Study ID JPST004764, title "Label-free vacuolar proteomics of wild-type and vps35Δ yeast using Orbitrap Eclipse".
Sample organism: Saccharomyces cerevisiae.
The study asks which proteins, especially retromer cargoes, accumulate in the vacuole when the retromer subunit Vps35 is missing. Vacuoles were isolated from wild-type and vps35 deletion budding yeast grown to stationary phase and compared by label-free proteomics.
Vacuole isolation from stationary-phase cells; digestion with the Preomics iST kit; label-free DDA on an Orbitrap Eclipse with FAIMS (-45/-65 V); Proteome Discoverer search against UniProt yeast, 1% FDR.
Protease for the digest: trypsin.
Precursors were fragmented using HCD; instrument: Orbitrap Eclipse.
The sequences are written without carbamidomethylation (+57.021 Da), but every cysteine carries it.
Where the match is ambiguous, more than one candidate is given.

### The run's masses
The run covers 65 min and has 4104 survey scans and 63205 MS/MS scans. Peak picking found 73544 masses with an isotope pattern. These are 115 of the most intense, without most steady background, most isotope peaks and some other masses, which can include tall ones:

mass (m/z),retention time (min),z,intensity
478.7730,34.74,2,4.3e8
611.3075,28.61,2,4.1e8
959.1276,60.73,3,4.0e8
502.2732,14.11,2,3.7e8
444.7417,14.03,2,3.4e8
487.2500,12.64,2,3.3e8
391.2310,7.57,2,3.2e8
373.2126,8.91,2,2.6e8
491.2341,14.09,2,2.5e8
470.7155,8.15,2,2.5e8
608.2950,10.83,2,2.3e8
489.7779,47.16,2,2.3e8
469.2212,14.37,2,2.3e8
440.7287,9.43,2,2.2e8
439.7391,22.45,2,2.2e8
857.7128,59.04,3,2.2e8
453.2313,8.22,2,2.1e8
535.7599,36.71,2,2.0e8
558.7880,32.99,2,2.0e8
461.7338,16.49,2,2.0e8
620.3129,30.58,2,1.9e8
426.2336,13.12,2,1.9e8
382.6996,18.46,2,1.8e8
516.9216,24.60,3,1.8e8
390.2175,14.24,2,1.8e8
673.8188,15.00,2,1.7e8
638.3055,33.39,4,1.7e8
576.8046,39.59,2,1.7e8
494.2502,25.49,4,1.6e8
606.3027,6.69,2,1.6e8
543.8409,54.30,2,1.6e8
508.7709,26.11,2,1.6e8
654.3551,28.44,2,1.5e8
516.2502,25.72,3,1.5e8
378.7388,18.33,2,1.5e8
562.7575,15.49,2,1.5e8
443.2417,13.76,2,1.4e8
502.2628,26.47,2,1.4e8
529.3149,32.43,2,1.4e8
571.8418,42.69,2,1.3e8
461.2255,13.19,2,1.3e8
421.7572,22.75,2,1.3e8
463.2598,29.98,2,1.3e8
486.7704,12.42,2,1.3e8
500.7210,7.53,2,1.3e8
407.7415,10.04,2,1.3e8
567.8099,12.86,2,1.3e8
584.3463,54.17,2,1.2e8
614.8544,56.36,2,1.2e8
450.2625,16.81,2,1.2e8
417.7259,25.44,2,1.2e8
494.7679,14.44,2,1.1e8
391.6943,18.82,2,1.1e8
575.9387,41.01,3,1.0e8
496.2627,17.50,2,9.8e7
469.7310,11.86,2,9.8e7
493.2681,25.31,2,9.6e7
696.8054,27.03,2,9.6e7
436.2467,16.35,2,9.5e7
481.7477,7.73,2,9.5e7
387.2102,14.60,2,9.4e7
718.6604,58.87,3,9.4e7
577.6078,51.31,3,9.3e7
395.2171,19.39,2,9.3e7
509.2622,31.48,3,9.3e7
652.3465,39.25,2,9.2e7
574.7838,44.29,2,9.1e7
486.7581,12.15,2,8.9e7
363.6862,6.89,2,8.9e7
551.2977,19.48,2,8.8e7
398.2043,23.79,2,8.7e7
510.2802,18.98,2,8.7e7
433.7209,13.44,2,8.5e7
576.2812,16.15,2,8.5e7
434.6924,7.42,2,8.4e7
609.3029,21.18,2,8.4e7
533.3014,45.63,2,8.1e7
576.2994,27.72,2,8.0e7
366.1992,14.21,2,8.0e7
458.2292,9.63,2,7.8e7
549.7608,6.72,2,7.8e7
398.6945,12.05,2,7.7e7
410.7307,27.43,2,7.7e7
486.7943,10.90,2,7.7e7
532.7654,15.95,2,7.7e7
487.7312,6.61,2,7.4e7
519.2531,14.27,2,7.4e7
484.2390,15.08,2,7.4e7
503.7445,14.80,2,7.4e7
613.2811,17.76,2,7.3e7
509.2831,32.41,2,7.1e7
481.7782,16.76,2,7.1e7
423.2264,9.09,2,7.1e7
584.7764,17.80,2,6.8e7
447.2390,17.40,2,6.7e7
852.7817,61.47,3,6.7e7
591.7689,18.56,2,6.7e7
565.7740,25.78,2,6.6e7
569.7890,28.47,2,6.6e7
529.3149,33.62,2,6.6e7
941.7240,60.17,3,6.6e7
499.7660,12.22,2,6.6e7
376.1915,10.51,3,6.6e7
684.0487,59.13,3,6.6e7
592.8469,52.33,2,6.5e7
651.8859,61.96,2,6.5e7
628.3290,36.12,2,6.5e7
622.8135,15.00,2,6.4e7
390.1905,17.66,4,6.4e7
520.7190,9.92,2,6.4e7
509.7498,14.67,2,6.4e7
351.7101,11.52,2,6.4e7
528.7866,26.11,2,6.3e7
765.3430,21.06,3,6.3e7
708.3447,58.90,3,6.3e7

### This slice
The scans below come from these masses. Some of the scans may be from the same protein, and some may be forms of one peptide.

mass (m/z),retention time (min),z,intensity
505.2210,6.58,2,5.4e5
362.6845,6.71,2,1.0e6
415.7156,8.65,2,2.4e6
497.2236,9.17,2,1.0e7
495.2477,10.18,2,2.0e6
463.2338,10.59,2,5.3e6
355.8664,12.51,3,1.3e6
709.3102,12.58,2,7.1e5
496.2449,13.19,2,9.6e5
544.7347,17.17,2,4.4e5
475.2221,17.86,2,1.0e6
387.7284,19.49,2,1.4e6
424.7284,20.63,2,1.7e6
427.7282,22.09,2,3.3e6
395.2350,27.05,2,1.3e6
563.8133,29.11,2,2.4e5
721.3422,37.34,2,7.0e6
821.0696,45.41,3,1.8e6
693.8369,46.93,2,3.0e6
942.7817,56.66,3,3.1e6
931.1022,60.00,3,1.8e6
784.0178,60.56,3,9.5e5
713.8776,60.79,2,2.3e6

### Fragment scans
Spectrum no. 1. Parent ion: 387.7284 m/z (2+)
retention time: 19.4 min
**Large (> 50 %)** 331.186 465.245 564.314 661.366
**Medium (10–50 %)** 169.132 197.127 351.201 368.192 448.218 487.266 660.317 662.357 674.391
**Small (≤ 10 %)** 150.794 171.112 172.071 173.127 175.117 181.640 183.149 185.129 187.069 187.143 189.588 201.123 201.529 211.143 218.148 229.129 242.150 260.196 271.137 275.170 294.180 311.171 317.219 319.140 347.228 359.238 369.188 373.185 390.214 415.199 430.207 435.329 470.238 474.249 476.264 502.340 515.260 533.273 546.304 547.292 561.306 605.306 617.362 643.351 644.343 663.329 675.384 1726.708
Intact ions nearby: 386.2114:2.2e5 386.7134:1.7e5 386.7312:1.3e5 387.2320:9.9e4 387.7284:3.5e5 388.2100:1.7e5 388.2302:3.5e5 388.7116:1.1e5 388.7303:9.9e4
Assigned peaks:
- 294.180: y(2)+ +FK
- 351.201: y(3)+ +G
- 465.245: y(4)+ +N
- 564.314: y(5)+ +V
- 661.366: y(6)+ +P
- 331.186: y(6)++
- 211.143: b(2)+ +IP
- 448.218: y(4)-NH3+
- 547.292: y(5)-NH3+
- 644.343: y(6)-NH3+
- 183.149: a(2)+
- 169.132: int PV-CO
- 172.071: int NG
- 197.127: int PV
- 271.137: int VNG
- 311.171: int PVN
- 319.140: int NGF
- 368.192: int PVNG
- 515.260: int PVNGF
Top candidate: IPVNGFK (confident, 98%)
Protein: E3 ubiquitin-protein ligase RSP5 (RSP5, P39940)

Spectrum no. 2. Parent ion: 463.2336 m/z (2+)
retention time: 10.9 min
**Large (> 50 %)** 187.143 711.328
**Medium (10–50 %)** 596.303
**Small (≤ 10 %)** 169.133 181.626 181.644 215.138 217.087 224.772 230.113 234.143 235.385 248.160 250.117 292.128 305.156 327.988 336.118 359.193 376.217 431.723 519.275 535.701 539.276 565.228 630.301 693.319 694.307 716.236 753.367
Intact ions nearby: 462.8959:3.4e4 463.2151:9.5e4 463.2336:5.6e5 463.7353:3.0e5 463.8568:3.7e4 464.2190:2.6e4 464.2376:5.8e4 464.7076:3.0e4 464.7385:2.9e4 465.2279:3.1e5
Assigned peaks:
- 248.160: y(2)+ +TK
- 376.217: y(3)+ +Q
- 539.276: y(4)+ +Y
- 596.303: y(5)+ +G
- 711.328: y(6)+ +D
- 215.138: b(2)+ +TI
- 359.193: y(3)-NH3+
- 693.319: y(6)-H2O+
- 694.307: y(6)-NH3+
- 187.143: a(2)+
- 230.113: int QT
- 292.128: int YQ
- 336.118: int DGY
Top candidate: TIDGYQTK (confident, 99%)
Protein: E3 ubiquitin-protein ligase RSP5 (RSP5, P39940)

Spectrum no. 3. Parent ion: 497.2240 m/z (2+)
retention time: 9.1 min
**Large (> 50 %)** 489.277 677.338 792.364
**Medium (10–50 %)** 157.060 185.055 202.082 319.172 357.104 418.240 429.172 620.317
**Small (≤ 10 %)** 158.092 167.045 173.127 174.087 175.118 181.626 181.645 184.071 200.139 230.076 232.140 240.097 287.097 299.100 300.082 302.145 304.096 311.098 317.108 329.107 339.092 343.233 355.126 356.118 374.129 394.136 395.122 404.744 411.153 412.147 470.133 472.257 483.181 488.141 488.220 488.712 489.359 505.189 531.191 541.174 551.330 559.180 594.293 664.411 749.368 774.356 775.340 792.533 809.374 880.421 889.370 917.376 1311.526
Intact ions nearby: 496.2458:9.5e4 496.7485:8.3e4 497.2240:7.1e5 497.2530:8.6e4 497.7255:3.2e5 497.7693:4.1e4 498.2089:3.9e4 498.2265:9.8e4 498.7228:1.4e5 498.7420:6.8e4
Assigned peaks:
- 175.118: y(1)+ +R
- 232.140: y(2)+ +G
- 319.172: y(3)+ +S
- 418.240: y(4)+ +V
- 489.277: y(5)+ +A
- 620.317: y(6)+ +M
- 677.338: y(7)+ +G
- 792.364: y(8)+ +D
- 202.082: b(2)+ +SN
- 317.108: b(3)+ +D
- 374.129: b(4)+ +G
- 158.092: y(1)-NH3+
- 302.145: y(3)-NH3+
- 774.356: y(8)-H2O+
- 775.340: y(8)-NH3+
- 184.071: b(2)-H2O+
- 185.055: b(2)-NH3+
- 299.100: b(3)-H2O+
- 300.082: b(3)-NH3+
- 356.118: b(4)-H2O+
- 357.104: b(4)-NH3+
- 488.141: b(5)-NH3+
- 559.180: b(6)-NH3+
- 174.087: a(2)+
- 488.220: precursor-H2O++
- 488.712: precursor-NH3++
- 230.076: int ND
- 287.097: int NDG
- 304.096: int DGM
Top candidate: SNDGMAVSGR (confident, 99%)
Protein: E3 ubiquitin-protein ligase RSP5 (RSP5, P39940)

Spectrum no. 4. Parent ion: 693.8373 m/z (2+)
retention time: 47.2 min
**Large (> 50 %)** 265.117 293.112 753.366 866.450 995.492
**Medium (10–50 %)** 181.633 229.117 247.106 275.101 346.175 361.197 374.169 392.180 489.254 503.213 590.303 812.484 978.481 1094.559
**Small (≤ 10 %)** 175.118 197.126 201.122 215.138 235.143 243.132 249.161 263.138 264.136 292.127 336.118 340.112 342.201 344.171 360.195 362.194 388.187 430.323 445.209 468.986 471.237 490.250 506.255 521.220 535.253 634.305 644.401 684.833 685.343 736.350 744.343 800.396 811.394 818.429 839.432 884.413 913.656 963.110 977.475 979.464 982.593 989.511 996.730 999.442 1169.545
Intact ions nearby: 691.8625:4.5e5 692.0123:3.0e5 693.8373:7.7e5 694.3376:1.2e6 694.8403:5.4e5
Assigned peaks:
- 175.118: y(1)+ +R
- 361.197: y(2)+ +W
- 489.254: y(3)+ +Q
- 590.303: y(4)+ +T
- 753.366: y(5)+ +Y
- 866.450: y(6)+ +L
- 995.492: y(7)+ +E
- 1094.559: y(8)+ +V
- 293.112: b(2)+ +EY
- 392.180: b(3)+ +V
- 521.220: b(4)+ +E
- 634.305: b(5)+ +L
- 344.171: y(2)-NH3+
- 977.475: y(7)-H2O+
- 275.101: b(2)-H2O+
- 374.169: b(3)-H2O+
- 503.213: b(4)-H2O+
- 265.117: a(2)+
- 684.833: precursor-H2O++
- 201.122: int VE-CO
- 215.138: int EL-CO
- 229.117: int VE
- 235.143: int YV-CO
- 243.132: int EL
- 263.138: int YV
- 342.201: int VEL
- 978.481: y(7)-H2O+ isotope
Top candidate: EYVELYTQWR (confident, 99%)
Protein: E3 ubiquitin-protein ligase RSP5 (RSP5, P39940)

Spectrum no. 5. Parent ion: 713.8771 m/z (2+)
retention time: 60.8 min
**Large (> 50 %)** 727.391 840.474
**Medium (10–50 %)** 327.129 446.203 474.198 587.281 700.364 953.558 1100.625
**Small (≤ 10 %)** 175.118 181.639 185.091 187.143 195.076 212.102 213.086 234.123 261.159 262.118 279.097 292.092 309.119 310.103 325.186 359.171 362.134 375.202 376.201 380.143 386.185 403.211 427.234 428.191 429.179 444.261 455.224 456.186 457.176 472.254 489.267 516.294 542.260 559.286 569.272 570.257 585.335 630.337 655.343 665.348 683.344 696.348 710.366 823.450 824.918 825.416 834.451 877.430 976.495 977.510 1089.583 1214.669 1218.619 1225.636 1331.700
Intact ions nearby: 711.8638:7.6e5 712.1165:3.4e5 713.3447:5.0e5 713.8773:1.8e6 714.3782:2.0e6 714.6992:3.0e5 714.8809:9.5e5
Assigned peaks:
- 175.118: y(1)+ +R
- 403.211: y(3)+ +PM
- 516.294: y(4)+ +L
- 630.337: y(5)+ +N
- 727.391: y(6)+ +P
- 840.474: y(7)+ +L
- 953.558: y(8)+ +L
- 1100.625: y(9)+ +F
- 1214.669: y(10)+ +N
- 213.086: b(2)+ +DP
- 327.129: b(3)+ +N
- 474.198: b(4)+ +F
- 587.281: b(5)+ +L
- 700.364: b(6)+ +L
- 386.185: y(3)-NH3+
- 710.366: y(6)-NH3+
- 823.450: y(7)-NH3+
- 195.076: b(2)-H2O+
- 309.119: b(3)-H2O+
- 310.103: b(3)-NH3+
- 456.186: b(4)-H2O+
- 457.176: b(4)-NH3+
- 569.272: b(5)-H2O+
- 570.257: b(5)-NH3+
- 683.344: b(6)-NH3+
- 185.091: a(2)+
- 446.203: a(4)+
- 559.286: a(5)+
- 212.102: int PN
- 234.123: int NF-CO
- 261.159: int FL
- 262.118: int NF
- 325.186: int LPN
- 359.171: int PNF
- 375.202: int NFL
- 472.254: int PNFL
- 585.335: int PNFLL
Top candidate: DPNFLLPNLPMR (confident, 99%)
Protein: Phosphatidylinositol 4,5-bisphosphate-binding protein SLM1 (SLM1, P40485)

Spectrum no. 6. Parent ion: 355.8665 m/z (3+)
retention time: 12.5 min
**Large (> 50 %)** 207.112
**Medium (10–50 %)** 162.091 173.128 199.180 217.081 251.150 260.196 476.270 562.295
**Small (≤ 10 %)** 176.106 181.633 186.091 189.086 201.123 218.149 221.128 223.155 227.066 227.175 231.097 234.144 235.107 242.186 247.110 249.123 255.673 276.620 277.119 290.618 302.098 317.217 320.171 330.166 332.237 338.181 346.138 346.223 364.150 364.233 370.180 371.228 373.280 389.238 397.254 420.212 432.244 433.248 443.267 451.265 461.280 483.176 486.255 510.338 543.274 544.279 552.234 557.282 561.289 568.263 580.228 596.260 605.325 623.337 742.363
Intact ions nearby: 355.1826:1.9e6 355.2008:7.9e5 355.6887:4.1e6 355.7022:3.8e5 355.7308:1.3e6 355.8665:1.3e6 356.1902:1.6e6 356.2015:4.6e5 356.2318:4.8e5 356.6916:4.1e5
Assigned peaks:
- 260.196: y(2)+ +IK
- 397.254: y(3)+ +H
- 557.282: y(4)+ +C
- 742.363: y(6)+ +GQ
- 420.212: y(7)++ +P
- 227.175: b(2)+ +IL
- 242.186: y(2)-H2O+
- 199.180: a(2)+
Top candidate: ILPGQCHIK (probable, 90%)
Protein: E3 ubiquitin-protein ligase RSP5 (RSP5, P39940)

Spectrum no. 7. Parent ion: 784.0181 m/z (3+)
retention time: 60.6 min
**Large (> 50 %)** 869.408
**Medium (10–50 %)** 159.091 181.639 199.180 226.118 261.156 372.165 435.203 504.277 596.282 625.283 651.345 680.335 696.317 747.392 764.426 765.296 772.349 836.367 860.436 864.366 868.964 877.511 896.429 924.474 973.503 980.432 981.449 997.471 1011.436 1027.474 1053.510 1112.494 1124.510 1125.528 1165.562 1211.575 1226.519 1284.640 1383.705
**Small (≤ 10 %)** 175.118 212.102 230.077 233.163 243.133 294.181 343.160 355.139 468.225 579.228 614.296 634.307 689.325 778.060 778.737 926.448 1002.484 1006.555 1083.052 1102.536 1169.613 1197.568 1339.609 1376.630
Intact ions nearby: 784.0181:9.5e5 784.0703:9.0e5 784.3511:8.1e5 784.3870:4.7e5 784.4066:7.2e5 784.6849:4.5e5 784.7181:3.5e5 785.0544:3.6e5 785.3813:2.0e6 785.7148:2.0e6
Assigned peaks:
- 294.181: y(2)+ +FK
- 625.283: y(5)+ +SDE
- 772.349: y(6)+ +F
- 869.408: y(7)+ +P
- 435.203: y(7)++
- 997.471: y(8)+ +Q
- 1112.494: y(9)+ +D
- 1226.519: y(10)+ +N
- 1339.609: y(11)+ +L
- 579.228: b(4)+
- 765.296: b(5)+ +W
- 864.366: b(6)+ +V
- 1011.436: b(7)+ +F
- 1124.510: b(8)+ +L
- 980.432: y(8)-NH3+
- 836.367: a(6)+
- 343.160: int LND
- 159.091: imm W
Top candidate: YHYDWVFLNDQPFSDEFK (confident, 99%)
Protein: Probable mannosyltransferase KTR3 (KTR3, P38130)

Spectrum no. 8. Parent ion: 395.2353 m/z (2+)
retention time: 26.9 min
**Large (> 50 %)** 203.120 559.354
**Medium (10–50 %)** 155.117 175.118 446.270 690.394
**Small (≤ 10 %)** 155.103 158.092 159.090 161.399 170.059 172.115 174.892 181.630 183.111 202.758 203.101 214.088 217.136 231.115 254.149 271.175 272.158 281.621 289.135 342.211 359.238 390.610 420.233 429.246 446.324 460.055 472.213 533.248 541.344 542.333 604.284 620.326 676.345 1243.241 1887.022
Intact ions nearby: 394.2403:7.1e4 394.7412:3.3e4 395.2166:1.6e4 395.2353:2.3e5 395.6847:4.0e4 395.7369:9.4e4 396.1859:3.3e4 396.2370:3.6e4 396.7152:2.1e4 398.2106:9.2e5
Assigned peaks:
- 175.118: y(1)+ +R
- 359.238: y(3)+ +LA
- 559.354: y(5)+ +VT
- 690.394: y(6)+ +M
- 231.115: b(2)+ +VM
- 158.092: y(1)-NH3+
- 342.211: y(3)-NH3+
- 541.344: y(5)-H2O+
- 271.175: y(5)-H2O++
- 203.120: a(2)+
Top candidate: VMVTLAR (probable, 95%)
Protein: Probable mannosyltransferase KTR3 (KTR3, P38130)

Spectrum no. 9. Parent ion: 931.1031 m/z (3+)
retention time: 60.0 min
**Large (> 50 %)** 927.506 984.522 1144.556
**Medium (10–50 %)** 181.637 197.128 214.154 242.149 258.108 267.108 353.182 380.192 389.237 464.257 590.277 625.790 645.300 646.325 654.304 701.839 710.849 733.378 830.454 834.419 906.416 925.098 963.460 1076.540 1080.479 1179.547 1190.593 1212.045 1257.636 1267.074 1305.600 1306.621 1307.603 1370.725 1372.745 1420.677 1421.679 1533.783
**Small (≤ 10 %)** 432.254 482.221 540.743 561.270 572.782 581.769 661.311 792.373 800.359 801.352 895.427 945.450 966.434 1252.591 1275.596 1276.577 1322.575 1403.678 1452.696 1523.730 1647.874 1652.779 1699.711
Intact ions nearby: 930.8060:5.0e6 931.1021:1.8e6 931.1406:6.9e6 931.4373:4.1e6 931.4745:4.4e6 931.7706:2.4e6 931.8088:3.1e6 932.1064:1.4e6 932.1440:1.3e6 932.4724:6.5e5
Assigned peaks:
- 389.237: y(3)+ +LEK
- 733.378: y(7)+
- 834.419: y(8)+ +T
- 963.460: y(9)+ +E
- 1076.540: y(10)+ +L
- 1190.593: y(11)+ +N
- 1305.600: y(12)+ +D
- 1452.696: y(13)+ +F
- 1523.730: y(14)+ +A
- 1652.779: y(15)+ +E
- 895.427: y(16)++ +H
- 1275.596: y(22)++
- 242.149: b(2)+ +QL
- 801.352: b(13)++
- 945.450: y(9)-H2O+
- 1267.074: y(22)-NH3++
- 353.182: b(3)-NH3+
- 482.221: b(4)-NH3+
- 561.270: b(9)-H2O++
- 625.790: b(10)-H2O++
- 661.311: b(11)-H2O++
- 792.373: b(13)-H2O++
- 906.416: b(15)-NH3++
- 214.154: a(2)+
- 925.098: precursor-H2O+++
- 258.108: int GAE
Top candidate: QLQEENFLHEAFDNLETSGAELEK (confident, 99%)
Protein: Phosphatidylinositol 4,5-bisphosphate-binding protein SLM1 (SLM1, P40485)
Likely co-fragmented peptide: EHLPAATMDNVQILICGPPAMVASVR [z=3] - b(2)+ 267.108, b(3)+ 380.192, y(4)+ 432.254, y(8)+ 830.454, y(9)+ 927.506, b(9)+ 966.434, b(10)+ 1080.479, y(11)+ 1144.556, b(11)+ 1179.547, y(12)+ 1257.636, b(12)+ 1307.603, y(13)+ 1370.725, b(14)+ 1533.783

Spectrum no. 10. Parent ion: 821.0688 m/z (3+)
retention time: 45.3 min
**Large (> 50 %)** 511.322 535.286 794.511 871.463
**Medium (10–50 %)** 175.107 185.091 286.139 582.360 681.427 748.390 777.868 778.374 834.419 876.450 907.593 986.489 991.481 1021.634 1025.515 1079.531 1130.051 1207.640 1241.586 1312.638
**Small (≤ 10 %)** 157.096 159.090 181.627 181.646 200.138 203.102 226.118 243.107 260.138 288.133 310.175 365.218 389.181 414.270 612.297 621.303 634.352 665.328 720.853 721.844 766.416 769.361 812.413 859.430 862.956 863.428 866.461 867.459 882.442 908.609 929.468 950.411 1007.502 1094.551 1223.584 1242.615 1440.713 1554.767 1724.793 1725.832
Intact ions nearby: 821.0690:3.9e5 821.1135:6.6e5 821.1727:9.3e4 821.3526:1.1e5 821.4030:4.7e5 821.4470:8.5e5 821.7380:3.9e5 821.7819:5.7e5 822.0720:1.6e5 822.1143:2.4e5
Assigned peaks:
- 310.175: y(2)+ +YK
- 535.286: y(4)+ +PQ
- 634.352: y(5)+ +V
- 748.390: y(6)+ +N
- 876.450: y(7)+ +Q
- 991.481: y(8)+ +D
- 871.463: y(15)++
- 986.489: y(17)++ +DD
- 1079.531: y(18)++ +W
- 1130.051: y(19)++ +T
- 203.102: b(2)+ +TT
- 859.430: y(7)-NH3+
- 862.956: y(15)-NH3++
- 185.091: b(2)-H2O+
- 286.139: b(3)-H2O+
- 175.107: a(2)+
- 389.181: int TTW
- 159.090: imm W
Top candidate: TTTWDDPRLPSSLDQNVPQYK (confident, 99%)
Protein: E3 ubiquitin-protein ligase RSP5 (RSP5, P39940)
Likely co-fragmented peptide: LTELTHATSASEAQNILVAPGPIK [z=3] - y(4)+ 414.270, y(5)+ 511.322, y(6)+ 582.360, y(7)+ 681.427, y(8)+ 794.511, b(8)+ 867.459, y(9)+ 907.593, y(10)+ 1021.634, b(13)+ 1312.638

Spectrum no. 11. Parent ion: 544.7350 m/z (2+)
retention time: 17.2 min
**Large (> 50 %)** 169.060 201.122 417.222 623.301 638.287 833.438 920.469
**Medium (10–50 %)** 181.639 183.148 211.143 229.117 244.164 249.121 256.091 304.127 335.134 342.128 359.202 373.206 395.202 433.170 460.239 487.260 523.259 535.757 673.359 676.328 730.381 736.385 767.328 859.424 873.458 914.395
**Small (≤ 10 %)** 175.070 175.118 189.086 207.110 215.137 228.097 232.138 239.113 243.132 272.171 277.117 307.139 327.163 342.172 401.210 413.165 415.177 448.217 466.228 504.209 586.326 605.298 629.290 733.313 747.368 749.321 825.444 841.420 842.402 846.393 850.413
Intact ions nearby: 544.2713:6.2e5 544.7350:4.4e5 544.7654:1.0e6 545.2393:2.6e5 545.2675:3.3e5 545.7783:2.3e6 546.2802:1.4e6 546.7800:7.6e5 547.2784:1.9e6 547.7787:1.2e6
Assigned peaks:
- 175.118: y(1)+ +R
- 232.138: y(2)+ +G
- 395.202: y(3)+ +Y
- 523.259: y(4)+ +Q
- 638.287: y(5)+ +D
- 767.328: y(6)+ +E
- 914.395: y(7)+ +F
- 175.070: b(2)+ +SS
- 749.321: y(6)-H2O+
- 304.127: b(3)-H2O+
- 433.170: b(4)-H2O+
Top candidate: SSFEDQYGR (confident, 99%)
Protein: E3 ubiquitin-protein ligase RSP5 (RSP5, P39940)

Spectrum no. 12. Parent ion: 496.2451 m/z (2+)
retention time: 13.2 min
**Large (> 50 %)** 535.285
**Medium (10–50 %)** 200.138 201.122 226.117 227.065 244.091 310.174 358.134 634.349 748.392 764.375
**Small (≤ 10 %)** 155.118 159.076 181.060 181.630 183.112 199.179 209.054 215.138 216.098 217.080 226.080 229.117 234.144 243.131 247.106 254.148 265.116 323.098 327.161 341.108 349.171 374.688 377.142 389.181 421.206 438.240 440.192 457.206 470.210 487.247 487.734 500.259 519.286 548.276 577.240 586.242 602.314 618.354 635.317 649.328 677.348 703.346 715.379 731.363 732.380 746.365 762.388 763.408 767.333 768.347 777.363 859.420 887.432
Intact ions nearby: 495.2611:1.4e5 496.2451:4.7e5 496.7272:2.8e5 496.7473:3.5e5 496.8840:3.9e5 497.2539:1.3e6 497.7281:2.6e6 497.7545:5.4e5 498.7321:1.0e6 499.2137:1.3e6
Relative to scan 10, this peptide measures about 1469.71 Da lighter. The peaks in common include scan 10's y(2)+, y(4)+, y(5)+ and y(6)+.
Assigned peaks:
- 310.174: y(2)+ +YK
- 535.285: y(4)+ +PQ
- 634.349: y(5)+ +V
- 748.392: y(6)+ +N
- 244.091: b(2)+ +DQ
- 358.134: b(3)+ +N
- 457.206: b(4)+ +V
- 421.206: y(3)-NH3+
- 731.363: y(6)-NH3+
- 859.420: y(7)-NH3+
- 226.080: b(2)-H2O+
- 227.065: b(2)-NH3+
- 341.108: b(3)-NH3+
- 216.098: a(2)+
- 487.734: precursor-NH3++
- 226.117: int PQ
- 389.181: int PQY
Top candidate: DQNVPQYK (confident, 99%)
Protein: E3 ubiquitin-protein ligase RSP5 (RSP5, P39940)

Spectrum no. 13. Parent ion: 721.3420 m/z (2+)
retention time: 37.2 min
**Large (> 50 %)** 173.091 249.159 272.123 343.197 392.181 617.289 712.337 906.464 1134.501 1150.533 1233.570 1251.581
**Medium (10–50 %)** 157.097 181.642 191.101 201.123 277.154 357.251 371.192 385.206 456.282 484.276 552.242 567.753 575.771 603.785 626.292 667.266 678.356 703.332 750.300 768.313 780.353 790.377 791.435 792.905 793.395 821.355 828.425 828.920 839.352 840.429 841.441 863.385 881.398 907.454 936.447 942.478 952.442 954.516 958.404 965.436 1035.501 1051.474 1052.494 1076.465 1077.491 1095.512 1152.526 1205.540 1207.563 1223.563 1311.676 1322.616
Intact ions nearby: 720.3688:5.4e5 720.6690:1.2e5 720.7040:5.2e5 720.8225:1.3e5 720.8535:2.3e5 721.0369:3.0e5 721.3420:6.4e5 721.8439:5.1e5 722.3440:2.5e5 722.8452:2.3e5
Assigned peaks:
- 191.101: y(2)+ +AT
- 958.404: y(9)+
- 157.097: b(2)+ +VG
- 272.123: b(3)+ +D
- 371.192: b(4)+ +V
- 484.276: b(5)+ +L
- 678.356: b(7)+ +GH
- 791.435: b(8)+ +L
- 906.464: b(9)+ +D
- 1035.501: b(10)+ +E
- 1150.533: b(11)+ +D
- 575.771: b(11)++
- 1251.581: b(12)+ +T
- 626.292: b(12)++
- 1322.616: b(13)+ +A
- 173.091: y(2)-H2O+
- 1233.570: b(12)-H2O+
- 617.289: b(12)-H2O++
- 343.197: a(4)+
- 456.282: a(5)+
- 712.337: precursor-H2O++
- 385.206: int GDVL
Top candidate: VGDVLGHLDEDTAT (confident, 99%)
Protein: E3 ubiquitin-protein ligase RSP5 (RSP5, P39940)

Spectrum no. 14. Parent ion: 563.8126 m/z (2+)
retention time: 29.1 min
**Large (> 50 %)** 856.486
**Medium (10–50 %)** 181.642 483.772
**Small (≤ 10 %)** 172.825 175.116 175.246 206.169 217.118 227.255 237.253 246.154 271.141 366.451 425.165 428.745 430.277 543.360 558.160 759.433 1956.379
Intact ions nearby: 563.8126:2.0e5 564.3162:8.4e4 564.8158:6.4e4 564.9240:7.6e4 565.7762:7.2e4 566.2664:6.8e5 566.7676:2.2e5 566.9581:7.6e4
Assigned peaks:
- 175.116: y(1)+ +R
- 246.154: y(2)+ +A
- 430.277: y(4)+ +LA
- 543.360: y(5)+ +I
- 759.433: y(7)+ +TD
- 856.486: y(8)+ +P
- 428.745: y(8)++
- 271.141: b(3)+ +AAQ
- 483.772: y(9)-H2O++
Top candidate: AAQPTDILAAR (confident, 99%)
Protein: Phosphatidylinositol 4,5-bisphosphate-binding protein SLM1 (SLM1, P40485)

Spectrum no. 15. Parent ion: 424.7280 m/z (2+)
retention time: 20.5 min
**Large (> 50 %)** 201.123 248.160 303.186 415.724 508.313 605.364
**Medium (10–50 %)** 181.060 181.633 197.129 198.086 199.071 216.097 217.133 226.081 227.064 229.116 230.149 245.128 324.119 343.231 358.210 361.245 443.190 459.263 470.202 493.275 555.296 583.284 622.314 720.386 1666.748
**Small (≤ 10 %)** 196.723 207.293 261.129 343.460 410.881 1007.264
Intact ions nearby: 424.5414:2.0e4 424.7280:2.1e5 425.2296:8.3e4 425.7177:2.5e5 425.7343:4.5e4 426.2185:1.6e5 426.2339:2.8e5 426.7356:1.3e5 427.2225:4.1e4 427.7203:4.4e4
Assigned peaks:
- 248.160: y(2)+ +TK
- 361.245: y(3)+ +L
- 508.313: y(4)+ +F
- 605.364: y(5)+ +P
- 303.186: y(5)++
- 720.386: y(6)+ +D
- 230.149: y(2)-H2O+
- 343.231: y(3)-H2O+
- 226.081: b(2)-H2O+
- 227.064: b(2)-NH3+
- 324.119: b(3)-NH3+
- 470.202: b(4)-H2O+
- 583.284: b(5)-H2O+
- 216.097: a(2)+
- 415.724: precursor-H2O++
- 217.133: int PF-CO
- 245.128: int PF
- 358.210: int PFL
Top candidate: QDPFLTK (confident, 99%)
Protein: Phosphatidylinositol 4,5-bisphosphate-binding protein SLM1 (SLM1, P40485)

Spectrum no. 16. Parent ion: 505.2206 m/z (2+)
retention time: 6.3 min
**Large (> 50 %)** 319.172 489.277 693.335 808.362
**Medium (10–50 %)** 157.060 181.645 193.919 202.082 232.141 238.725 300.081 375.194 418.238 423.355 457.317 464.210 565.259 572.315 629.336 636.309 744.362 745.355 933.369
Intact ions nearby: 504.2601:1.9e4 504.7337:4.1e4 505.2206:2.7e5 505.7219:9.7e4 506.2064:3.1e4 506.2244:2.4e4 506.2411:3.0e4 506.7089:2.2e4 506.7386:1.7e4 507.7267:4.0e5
Compared with scan 3, this peptide measures about 15.99 Da heavier. The peaks in common include that scan's b(2)+, y(2)+, y(3)+, y(4)+ and y(5)+. Moved by the same mass: that scan's y(6)+ to 636.309, y(7)+ to 693.335, y(8)+ to 808.362.
Assigned peaks:
- 232.141: y(2)+ +GR
- 319.172: y(3)+ +S
- 418.238: y(4)+ +V
- 489.277: y(5)+ +A
- 636.309: y(6)+ +M(ox)
- 693.335: y(7)+ +G
- 808.362: y(8)+ +D
- 202.082: b(2)+ +SN
- 572.315: y(6)-CH4SO+
- 629.336: y(7)-CH4SO+
- 744.362: y(8)-CH4SO+
- 300.081: b(3)-NH3+
Top candidate: SNDGM(ox)AVSGR (confident, 99%)
Protein: E3 ubiquitin-protein ligase RSP5 (RSP5, P39940)

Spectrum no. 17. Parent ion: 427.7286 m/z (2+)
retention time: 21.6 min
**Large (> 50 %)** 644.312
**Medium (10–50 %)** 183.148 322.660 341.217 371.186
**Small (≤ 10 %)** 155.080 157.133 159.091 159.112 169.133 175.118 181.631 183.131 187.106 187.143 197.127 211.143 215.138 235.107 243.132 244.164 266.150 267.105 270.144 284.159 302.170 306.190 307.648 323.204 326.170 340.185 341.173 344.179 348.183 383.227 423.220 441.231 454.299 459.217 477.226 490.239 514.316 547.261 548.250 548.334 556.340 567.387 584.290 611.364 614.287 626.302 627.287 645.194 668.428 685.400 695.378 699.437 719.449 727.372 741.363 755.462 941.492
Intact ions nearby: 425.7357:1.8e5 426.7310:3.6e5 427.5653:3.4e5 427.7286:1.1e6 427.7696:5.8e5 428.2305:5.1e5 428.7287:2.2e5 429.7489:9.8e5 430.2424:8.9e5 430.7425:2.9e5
Assigned peaks:
- 175.118: y(1)+ +R
- 490.239: y(3)+ +WE
- 547.261: y(4)+ +G
- 644.312: y(5)+ +P
- 322.660: y(5)++
- 741.363: y(6)+ +P
- 371.186: y(6)++
- 211.143: b(2)+ +LP
- 626.302: y(5)-H2O+
- 627.287: y(5)-NH3+
- 183.148: a(2)+
- 155.080: int PG
- 159.091: imm W
Top candidate: LPPGWER (confident, 99%)
Protein: E3 ubiquitin-protein ligase RSP5 (RSP5, P39940)

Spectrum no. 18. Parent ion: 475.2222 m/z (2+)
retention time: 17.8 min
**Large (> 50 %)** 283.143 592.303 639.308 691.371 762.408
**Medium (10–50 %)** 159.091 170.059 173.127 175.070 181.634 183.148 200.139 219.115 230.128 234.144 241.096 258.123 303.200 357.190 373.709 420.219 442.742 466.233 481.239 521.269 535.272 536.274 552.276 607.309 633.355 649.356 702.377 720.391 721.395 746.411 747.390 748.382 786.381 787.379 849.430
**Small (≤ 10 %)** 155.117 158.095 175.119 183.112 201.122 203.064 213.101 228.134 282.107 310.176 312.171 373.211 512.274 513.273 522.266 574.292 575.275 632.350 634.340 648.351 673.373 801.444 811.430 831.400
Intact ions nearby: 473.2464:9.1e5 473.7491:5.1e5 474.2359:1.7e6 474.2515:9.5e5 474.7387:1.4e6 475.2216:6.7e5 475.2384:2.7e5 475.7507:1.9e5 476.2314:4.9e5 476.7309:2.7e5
Assigned peaks:
- 310.176: y(2)+ +YK
- 481.239: y(4)+ +GN
- 552.276: y(5)+ +A
- 639.308: y(6)+ +S
- 786.381: y(7)+ +F
- 283.143: a(2)+
Top candidate: YFSAGNYK (probable, 90%)
Protein: Probable mannosyltransferase KTR3 (KTR3, P38130)

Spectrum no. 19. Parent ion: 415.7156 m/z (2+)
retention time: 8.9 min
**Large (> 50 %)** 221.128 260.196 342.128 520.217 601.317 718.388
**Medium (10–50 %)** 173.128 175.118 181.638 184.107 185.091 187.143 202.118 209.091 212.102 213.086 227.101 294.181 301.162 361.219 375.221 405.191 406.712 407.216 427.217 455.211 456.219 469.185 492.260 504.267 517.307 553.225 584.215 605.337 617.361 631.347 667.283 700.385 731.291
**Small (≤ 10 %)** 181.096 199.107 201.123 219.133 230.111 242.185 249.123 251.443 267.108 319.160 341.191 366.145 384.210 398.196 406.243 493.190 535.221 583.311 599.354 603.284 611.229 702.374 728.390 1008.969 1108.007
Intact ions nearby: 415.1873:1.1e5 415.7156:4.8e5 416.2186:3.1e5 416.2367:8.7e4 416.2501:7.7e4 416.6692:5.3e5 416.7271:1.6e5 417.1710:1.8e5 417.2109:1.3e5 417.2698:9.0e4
Assigned peaks:
- 260.196: y(2)+ +LK
- 375.221: y(3)+ +D
- 504.267: y(4)+ +E
- 601.317: y(5)+ +P
- 301.162: y(5)++
- 702.374: y(6)+ +T
- 230.111: b(2)+ +QT
- 242.185: y(2)-H2O+
- 583.311: y(5)-H2O+
- 212.102: b(2)-H2O+
- 213.086: b(2)-NH3+
- 553.225: b(5)-H2O+
- 667.283: b(6)-NH3+
- 202.118: a(2)+
- 406.712: precursor-H2O++
- 342.128: int PED
- 455.211: int PEDL
- 407.216: precursor-H2O++ isotope
Top candidate: QTPEDLK (confident, 98%)
Protein: E3 ubiquitin-protein ligase RSP5 (RSP5, P39940)

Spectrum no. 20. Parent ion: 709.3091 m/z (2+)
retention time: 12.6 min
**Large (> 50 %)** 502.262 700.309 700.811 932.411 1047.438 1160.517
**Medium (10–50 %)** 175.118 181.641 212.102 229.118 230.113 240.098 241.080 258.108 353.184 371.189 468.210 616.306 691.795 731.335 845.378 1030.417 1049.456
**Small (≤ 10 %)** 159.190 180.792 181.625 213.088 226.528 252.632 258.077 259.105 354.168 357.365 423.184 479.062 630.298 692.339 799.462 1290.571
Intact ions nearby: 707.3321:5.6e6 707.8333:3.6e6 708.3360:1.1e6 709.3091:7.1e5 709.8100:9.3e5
Assigned peaks:
- 175.118: y(1)+ +R
- 502.262: y(4)+ +PTE
- 616.306: y(5)+ +N
- 731.335: y(6)+ +D
- 845.378: y(7)+ +N
- 423.184: y(7)++
- 932.411: y(8)+ +S
- 1047.438: y(9)+ +D
- 1160.517: y(10)+ +I
- 258.108: b(2)+ +QE
- 371.189: b(3)+ +I
- 1030.417: y(9)-NH3+
- 240.098: b(2)-H2O+
- 241.080: b(2)-NH3+
- 353.184: b(3)-H2O+
- 354.168: b(3)-NH3+
- 468.210: b(4)-H2O+
- 230.113: a(2)+
- 700.309: precursor-H2O++
- 700.811: precursor-NH3++
- 212.102: int NP
- 229.118: int ID
Top candidate: QEIDSNDNPTER (confident, 99%)
Protein: Small ribosomal subunit protein uS2m (MRP4, P32902)

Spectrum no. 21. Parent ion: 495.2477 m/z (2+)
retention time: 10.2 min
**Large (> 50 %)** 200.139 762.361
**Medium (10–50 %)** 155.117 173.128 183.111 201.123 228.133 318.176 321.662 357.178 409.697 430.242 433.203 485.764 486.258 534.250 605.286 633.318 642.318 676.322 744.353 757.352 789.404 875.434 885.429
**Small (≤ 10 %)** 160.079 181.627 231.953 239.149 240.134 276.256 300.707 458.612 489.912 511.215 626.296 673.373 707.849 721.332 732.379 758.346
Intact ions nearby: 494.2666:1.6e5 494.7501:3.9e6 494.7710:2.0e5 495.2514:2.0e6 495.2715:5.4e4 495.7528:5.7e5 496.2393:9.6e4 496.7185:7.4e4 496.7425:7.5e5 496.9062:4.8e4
Assigned peaks:
- 318.176: y(3)+ +GNK
- 433.203: y(4)+ +D
- 534.250: y(5)+ +T
- 633.318: y(6)+ +V
- 762.361: y(7)+ +E
- 228.133: b(2)+ +NI
- 357.178: b(3)+ +E
- 744.353: y(7)-H2O+
- 200.139: a(2)+
- 173.128: int VT-CO
- 183.111: int VT-H2O
- 201.123: int VT
Top candidate: NIEVTDGNK (confident, 99%)
Protein: E3 ubiquitin-protein ligase RSP5 (RSP5, P39940)

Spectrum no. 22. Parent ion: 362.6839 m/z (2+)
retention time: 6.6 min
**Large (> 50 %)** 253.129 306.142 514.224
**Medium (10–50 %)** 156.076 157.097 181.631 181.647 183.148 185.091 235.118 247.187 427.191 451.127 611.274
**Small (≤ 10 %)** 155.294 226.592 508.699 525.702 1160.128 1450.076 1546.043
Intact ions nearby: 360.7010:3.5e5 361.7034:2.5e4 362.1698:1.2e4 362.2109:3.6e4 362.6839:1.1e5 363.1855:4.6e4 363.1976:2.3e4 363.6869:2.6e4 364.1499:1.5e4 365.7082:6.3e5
Assigned peaks:
- 156.076: y(1)+ +H
- 253.129: y(2)+ +P
- 427.191: y(4)+ +SS
- 514.224: y(5)+ +S
- 611.274: y(6)+ +P
- 306.142: y(6)++
- 235.118: y(2)-H2O+
- 183.148: a(2)+
- 157.097: int PS-CO
- 185.091: int PS
Top candidate: LPSSSPH (confident, 99%)
Protein: E3 ubiquitin-protein ligase RSP5 (RSP5, P39940)

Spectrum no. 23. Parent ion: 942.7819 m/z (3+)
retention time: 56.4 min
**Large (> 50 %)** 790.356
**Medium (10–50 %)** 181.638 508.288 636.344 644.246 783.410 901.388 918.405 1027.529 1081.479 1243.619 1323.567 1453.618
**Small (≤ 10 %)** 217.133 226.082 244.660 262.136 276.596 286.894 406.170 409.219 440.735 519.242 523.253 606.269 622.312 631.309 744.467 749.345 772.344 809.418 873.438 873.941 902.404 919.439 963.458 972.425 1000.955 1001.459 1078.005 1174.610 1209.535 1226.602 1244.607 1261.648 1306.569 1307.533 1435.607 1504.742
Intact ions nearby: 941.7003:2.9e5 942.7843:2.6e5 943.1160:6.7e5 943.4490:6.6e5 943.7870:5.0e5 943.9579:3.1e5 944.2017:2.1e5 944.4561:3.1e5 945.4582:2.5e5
Assigned peaks:
- 262.136: y(2)+ +DK
- 519.242: y(4)+ +QE
- 606.269: y(5)+ +S
- 790.356: y(7)+ +PS
- 918.405: y(8)+ +Q
- 1081.479: y(9)+ +Y
- 1209.535: y(10)+ +Q
- 1323.567: y(11)+ +N
- 409.219: b(4)+
- 508.288: b(5)+ +V
- 636.344: b(6)+ +Q
- 783.410: b(7)+ +F
- 440.735: b(8)++ +P
- 1027.529: b(9)+ +F
- 1174.610: b(10)+ +F
- 1261.648: b(11)+ +S
- 809.418: b(14)++ +IEN
- 873.438: b(15)++ +Q
- 772.344: y(7)-H2O+
- 901.388: y(8)-NH3+
- 1306.569: y(11)-NH3+
- 1435.607: y(12)-NH3+
- 1243.619: b(11)-H2O+
- 1244.607: b(11)-NH3+
- 622.312: b(11)-H2O++
- 406.170: int NQY
- 873.941: b(15)++ isotope
Top candidate: LSHAVQFPFFSIENQYQPSSQEDK (confident, 99%)
Protein: Phosphatidylinositol 4,5-bisphosphate-binding protein SLM1 (SLM1, P40485)

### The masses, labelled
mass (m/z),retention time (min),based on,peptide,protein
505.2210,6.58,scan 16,SNDGM(ox)AVSGR,RSP5
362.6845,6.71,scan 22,LPSSSPH,RSP5
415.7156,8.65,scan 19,QTPEDLK,RSP5
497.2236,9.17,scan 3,SNDGMAVSGR,RSP5
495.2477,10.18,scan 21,NIEVTDGNK,RSP5
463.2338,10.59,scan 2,TIDGYQTK,RSP5
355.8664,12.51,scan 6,ILPGQCHIK,RSP5
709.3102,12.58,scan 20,QEIDSNDNPTER,MRP4
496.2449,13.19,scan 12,DQNVPQYK,RSP5
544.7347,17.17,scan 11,SSFEDQYGR,RSP5
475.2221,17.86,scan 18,YFSAGNYK,KTR3
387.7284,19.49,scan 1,IPVNGFK,RSP5
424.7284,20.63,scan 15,QDPFLTK,SLM1
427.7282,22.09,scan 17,LPPGWER,RSP5
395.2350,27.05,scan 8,VMVTLAR,KTR3
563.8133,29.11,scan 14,AAQPTDILAAR,SLM1
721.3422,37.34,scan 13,VGDVLGHLDEDTAT,RSP5
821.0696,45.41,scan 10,TTTWDDPRLPSSLDQNVPQYK,RSP5
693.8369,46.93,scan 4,EYVELYTQWR,RSP5
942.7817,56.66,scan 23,LSHAVQFPFFSIENQYQPSSQEDK,SLM1
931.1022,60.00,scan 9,QLQEENFLHEAFDNLETSGAELEK,SLM1
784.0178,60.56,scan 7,YHYDWVFLNDQPFSDEFK,KTR3
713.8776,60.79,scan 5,DPNFLLPNLPMR,SLM1

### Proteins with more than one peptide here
- Scans 1, 2, 3, 4, 6, 10, 11, 12, 13, 16, 17, 19, 21 and 22: 13 peptides of E3 ubiquitin-protein ligase RSP5 (RSP5, P39940). These scans cover residues 31-38, 91-104, 121-130, 138-144, 222-237, 412-432, 450-458, 475-481, 632-640, 642-651 and 743-749 of its 809 residues.
- Scans 5, 9, 14, 15 and 23: 5 peptides of Phosphatidylinositol 4,5-bisphosphate-binding protein SLM1 (SLM1, P40485). These scans cover residues 185-195, 227-250, 350-356, 366-389 and 441-452 of its 686 residues.
- Scans 7, 8 and 18: 3 peptides of Probable mannosyltransferase KTR3 (KTR3, P38130). These scans cover residues 89-95, 117-134 and 392-399 of its 404 residues.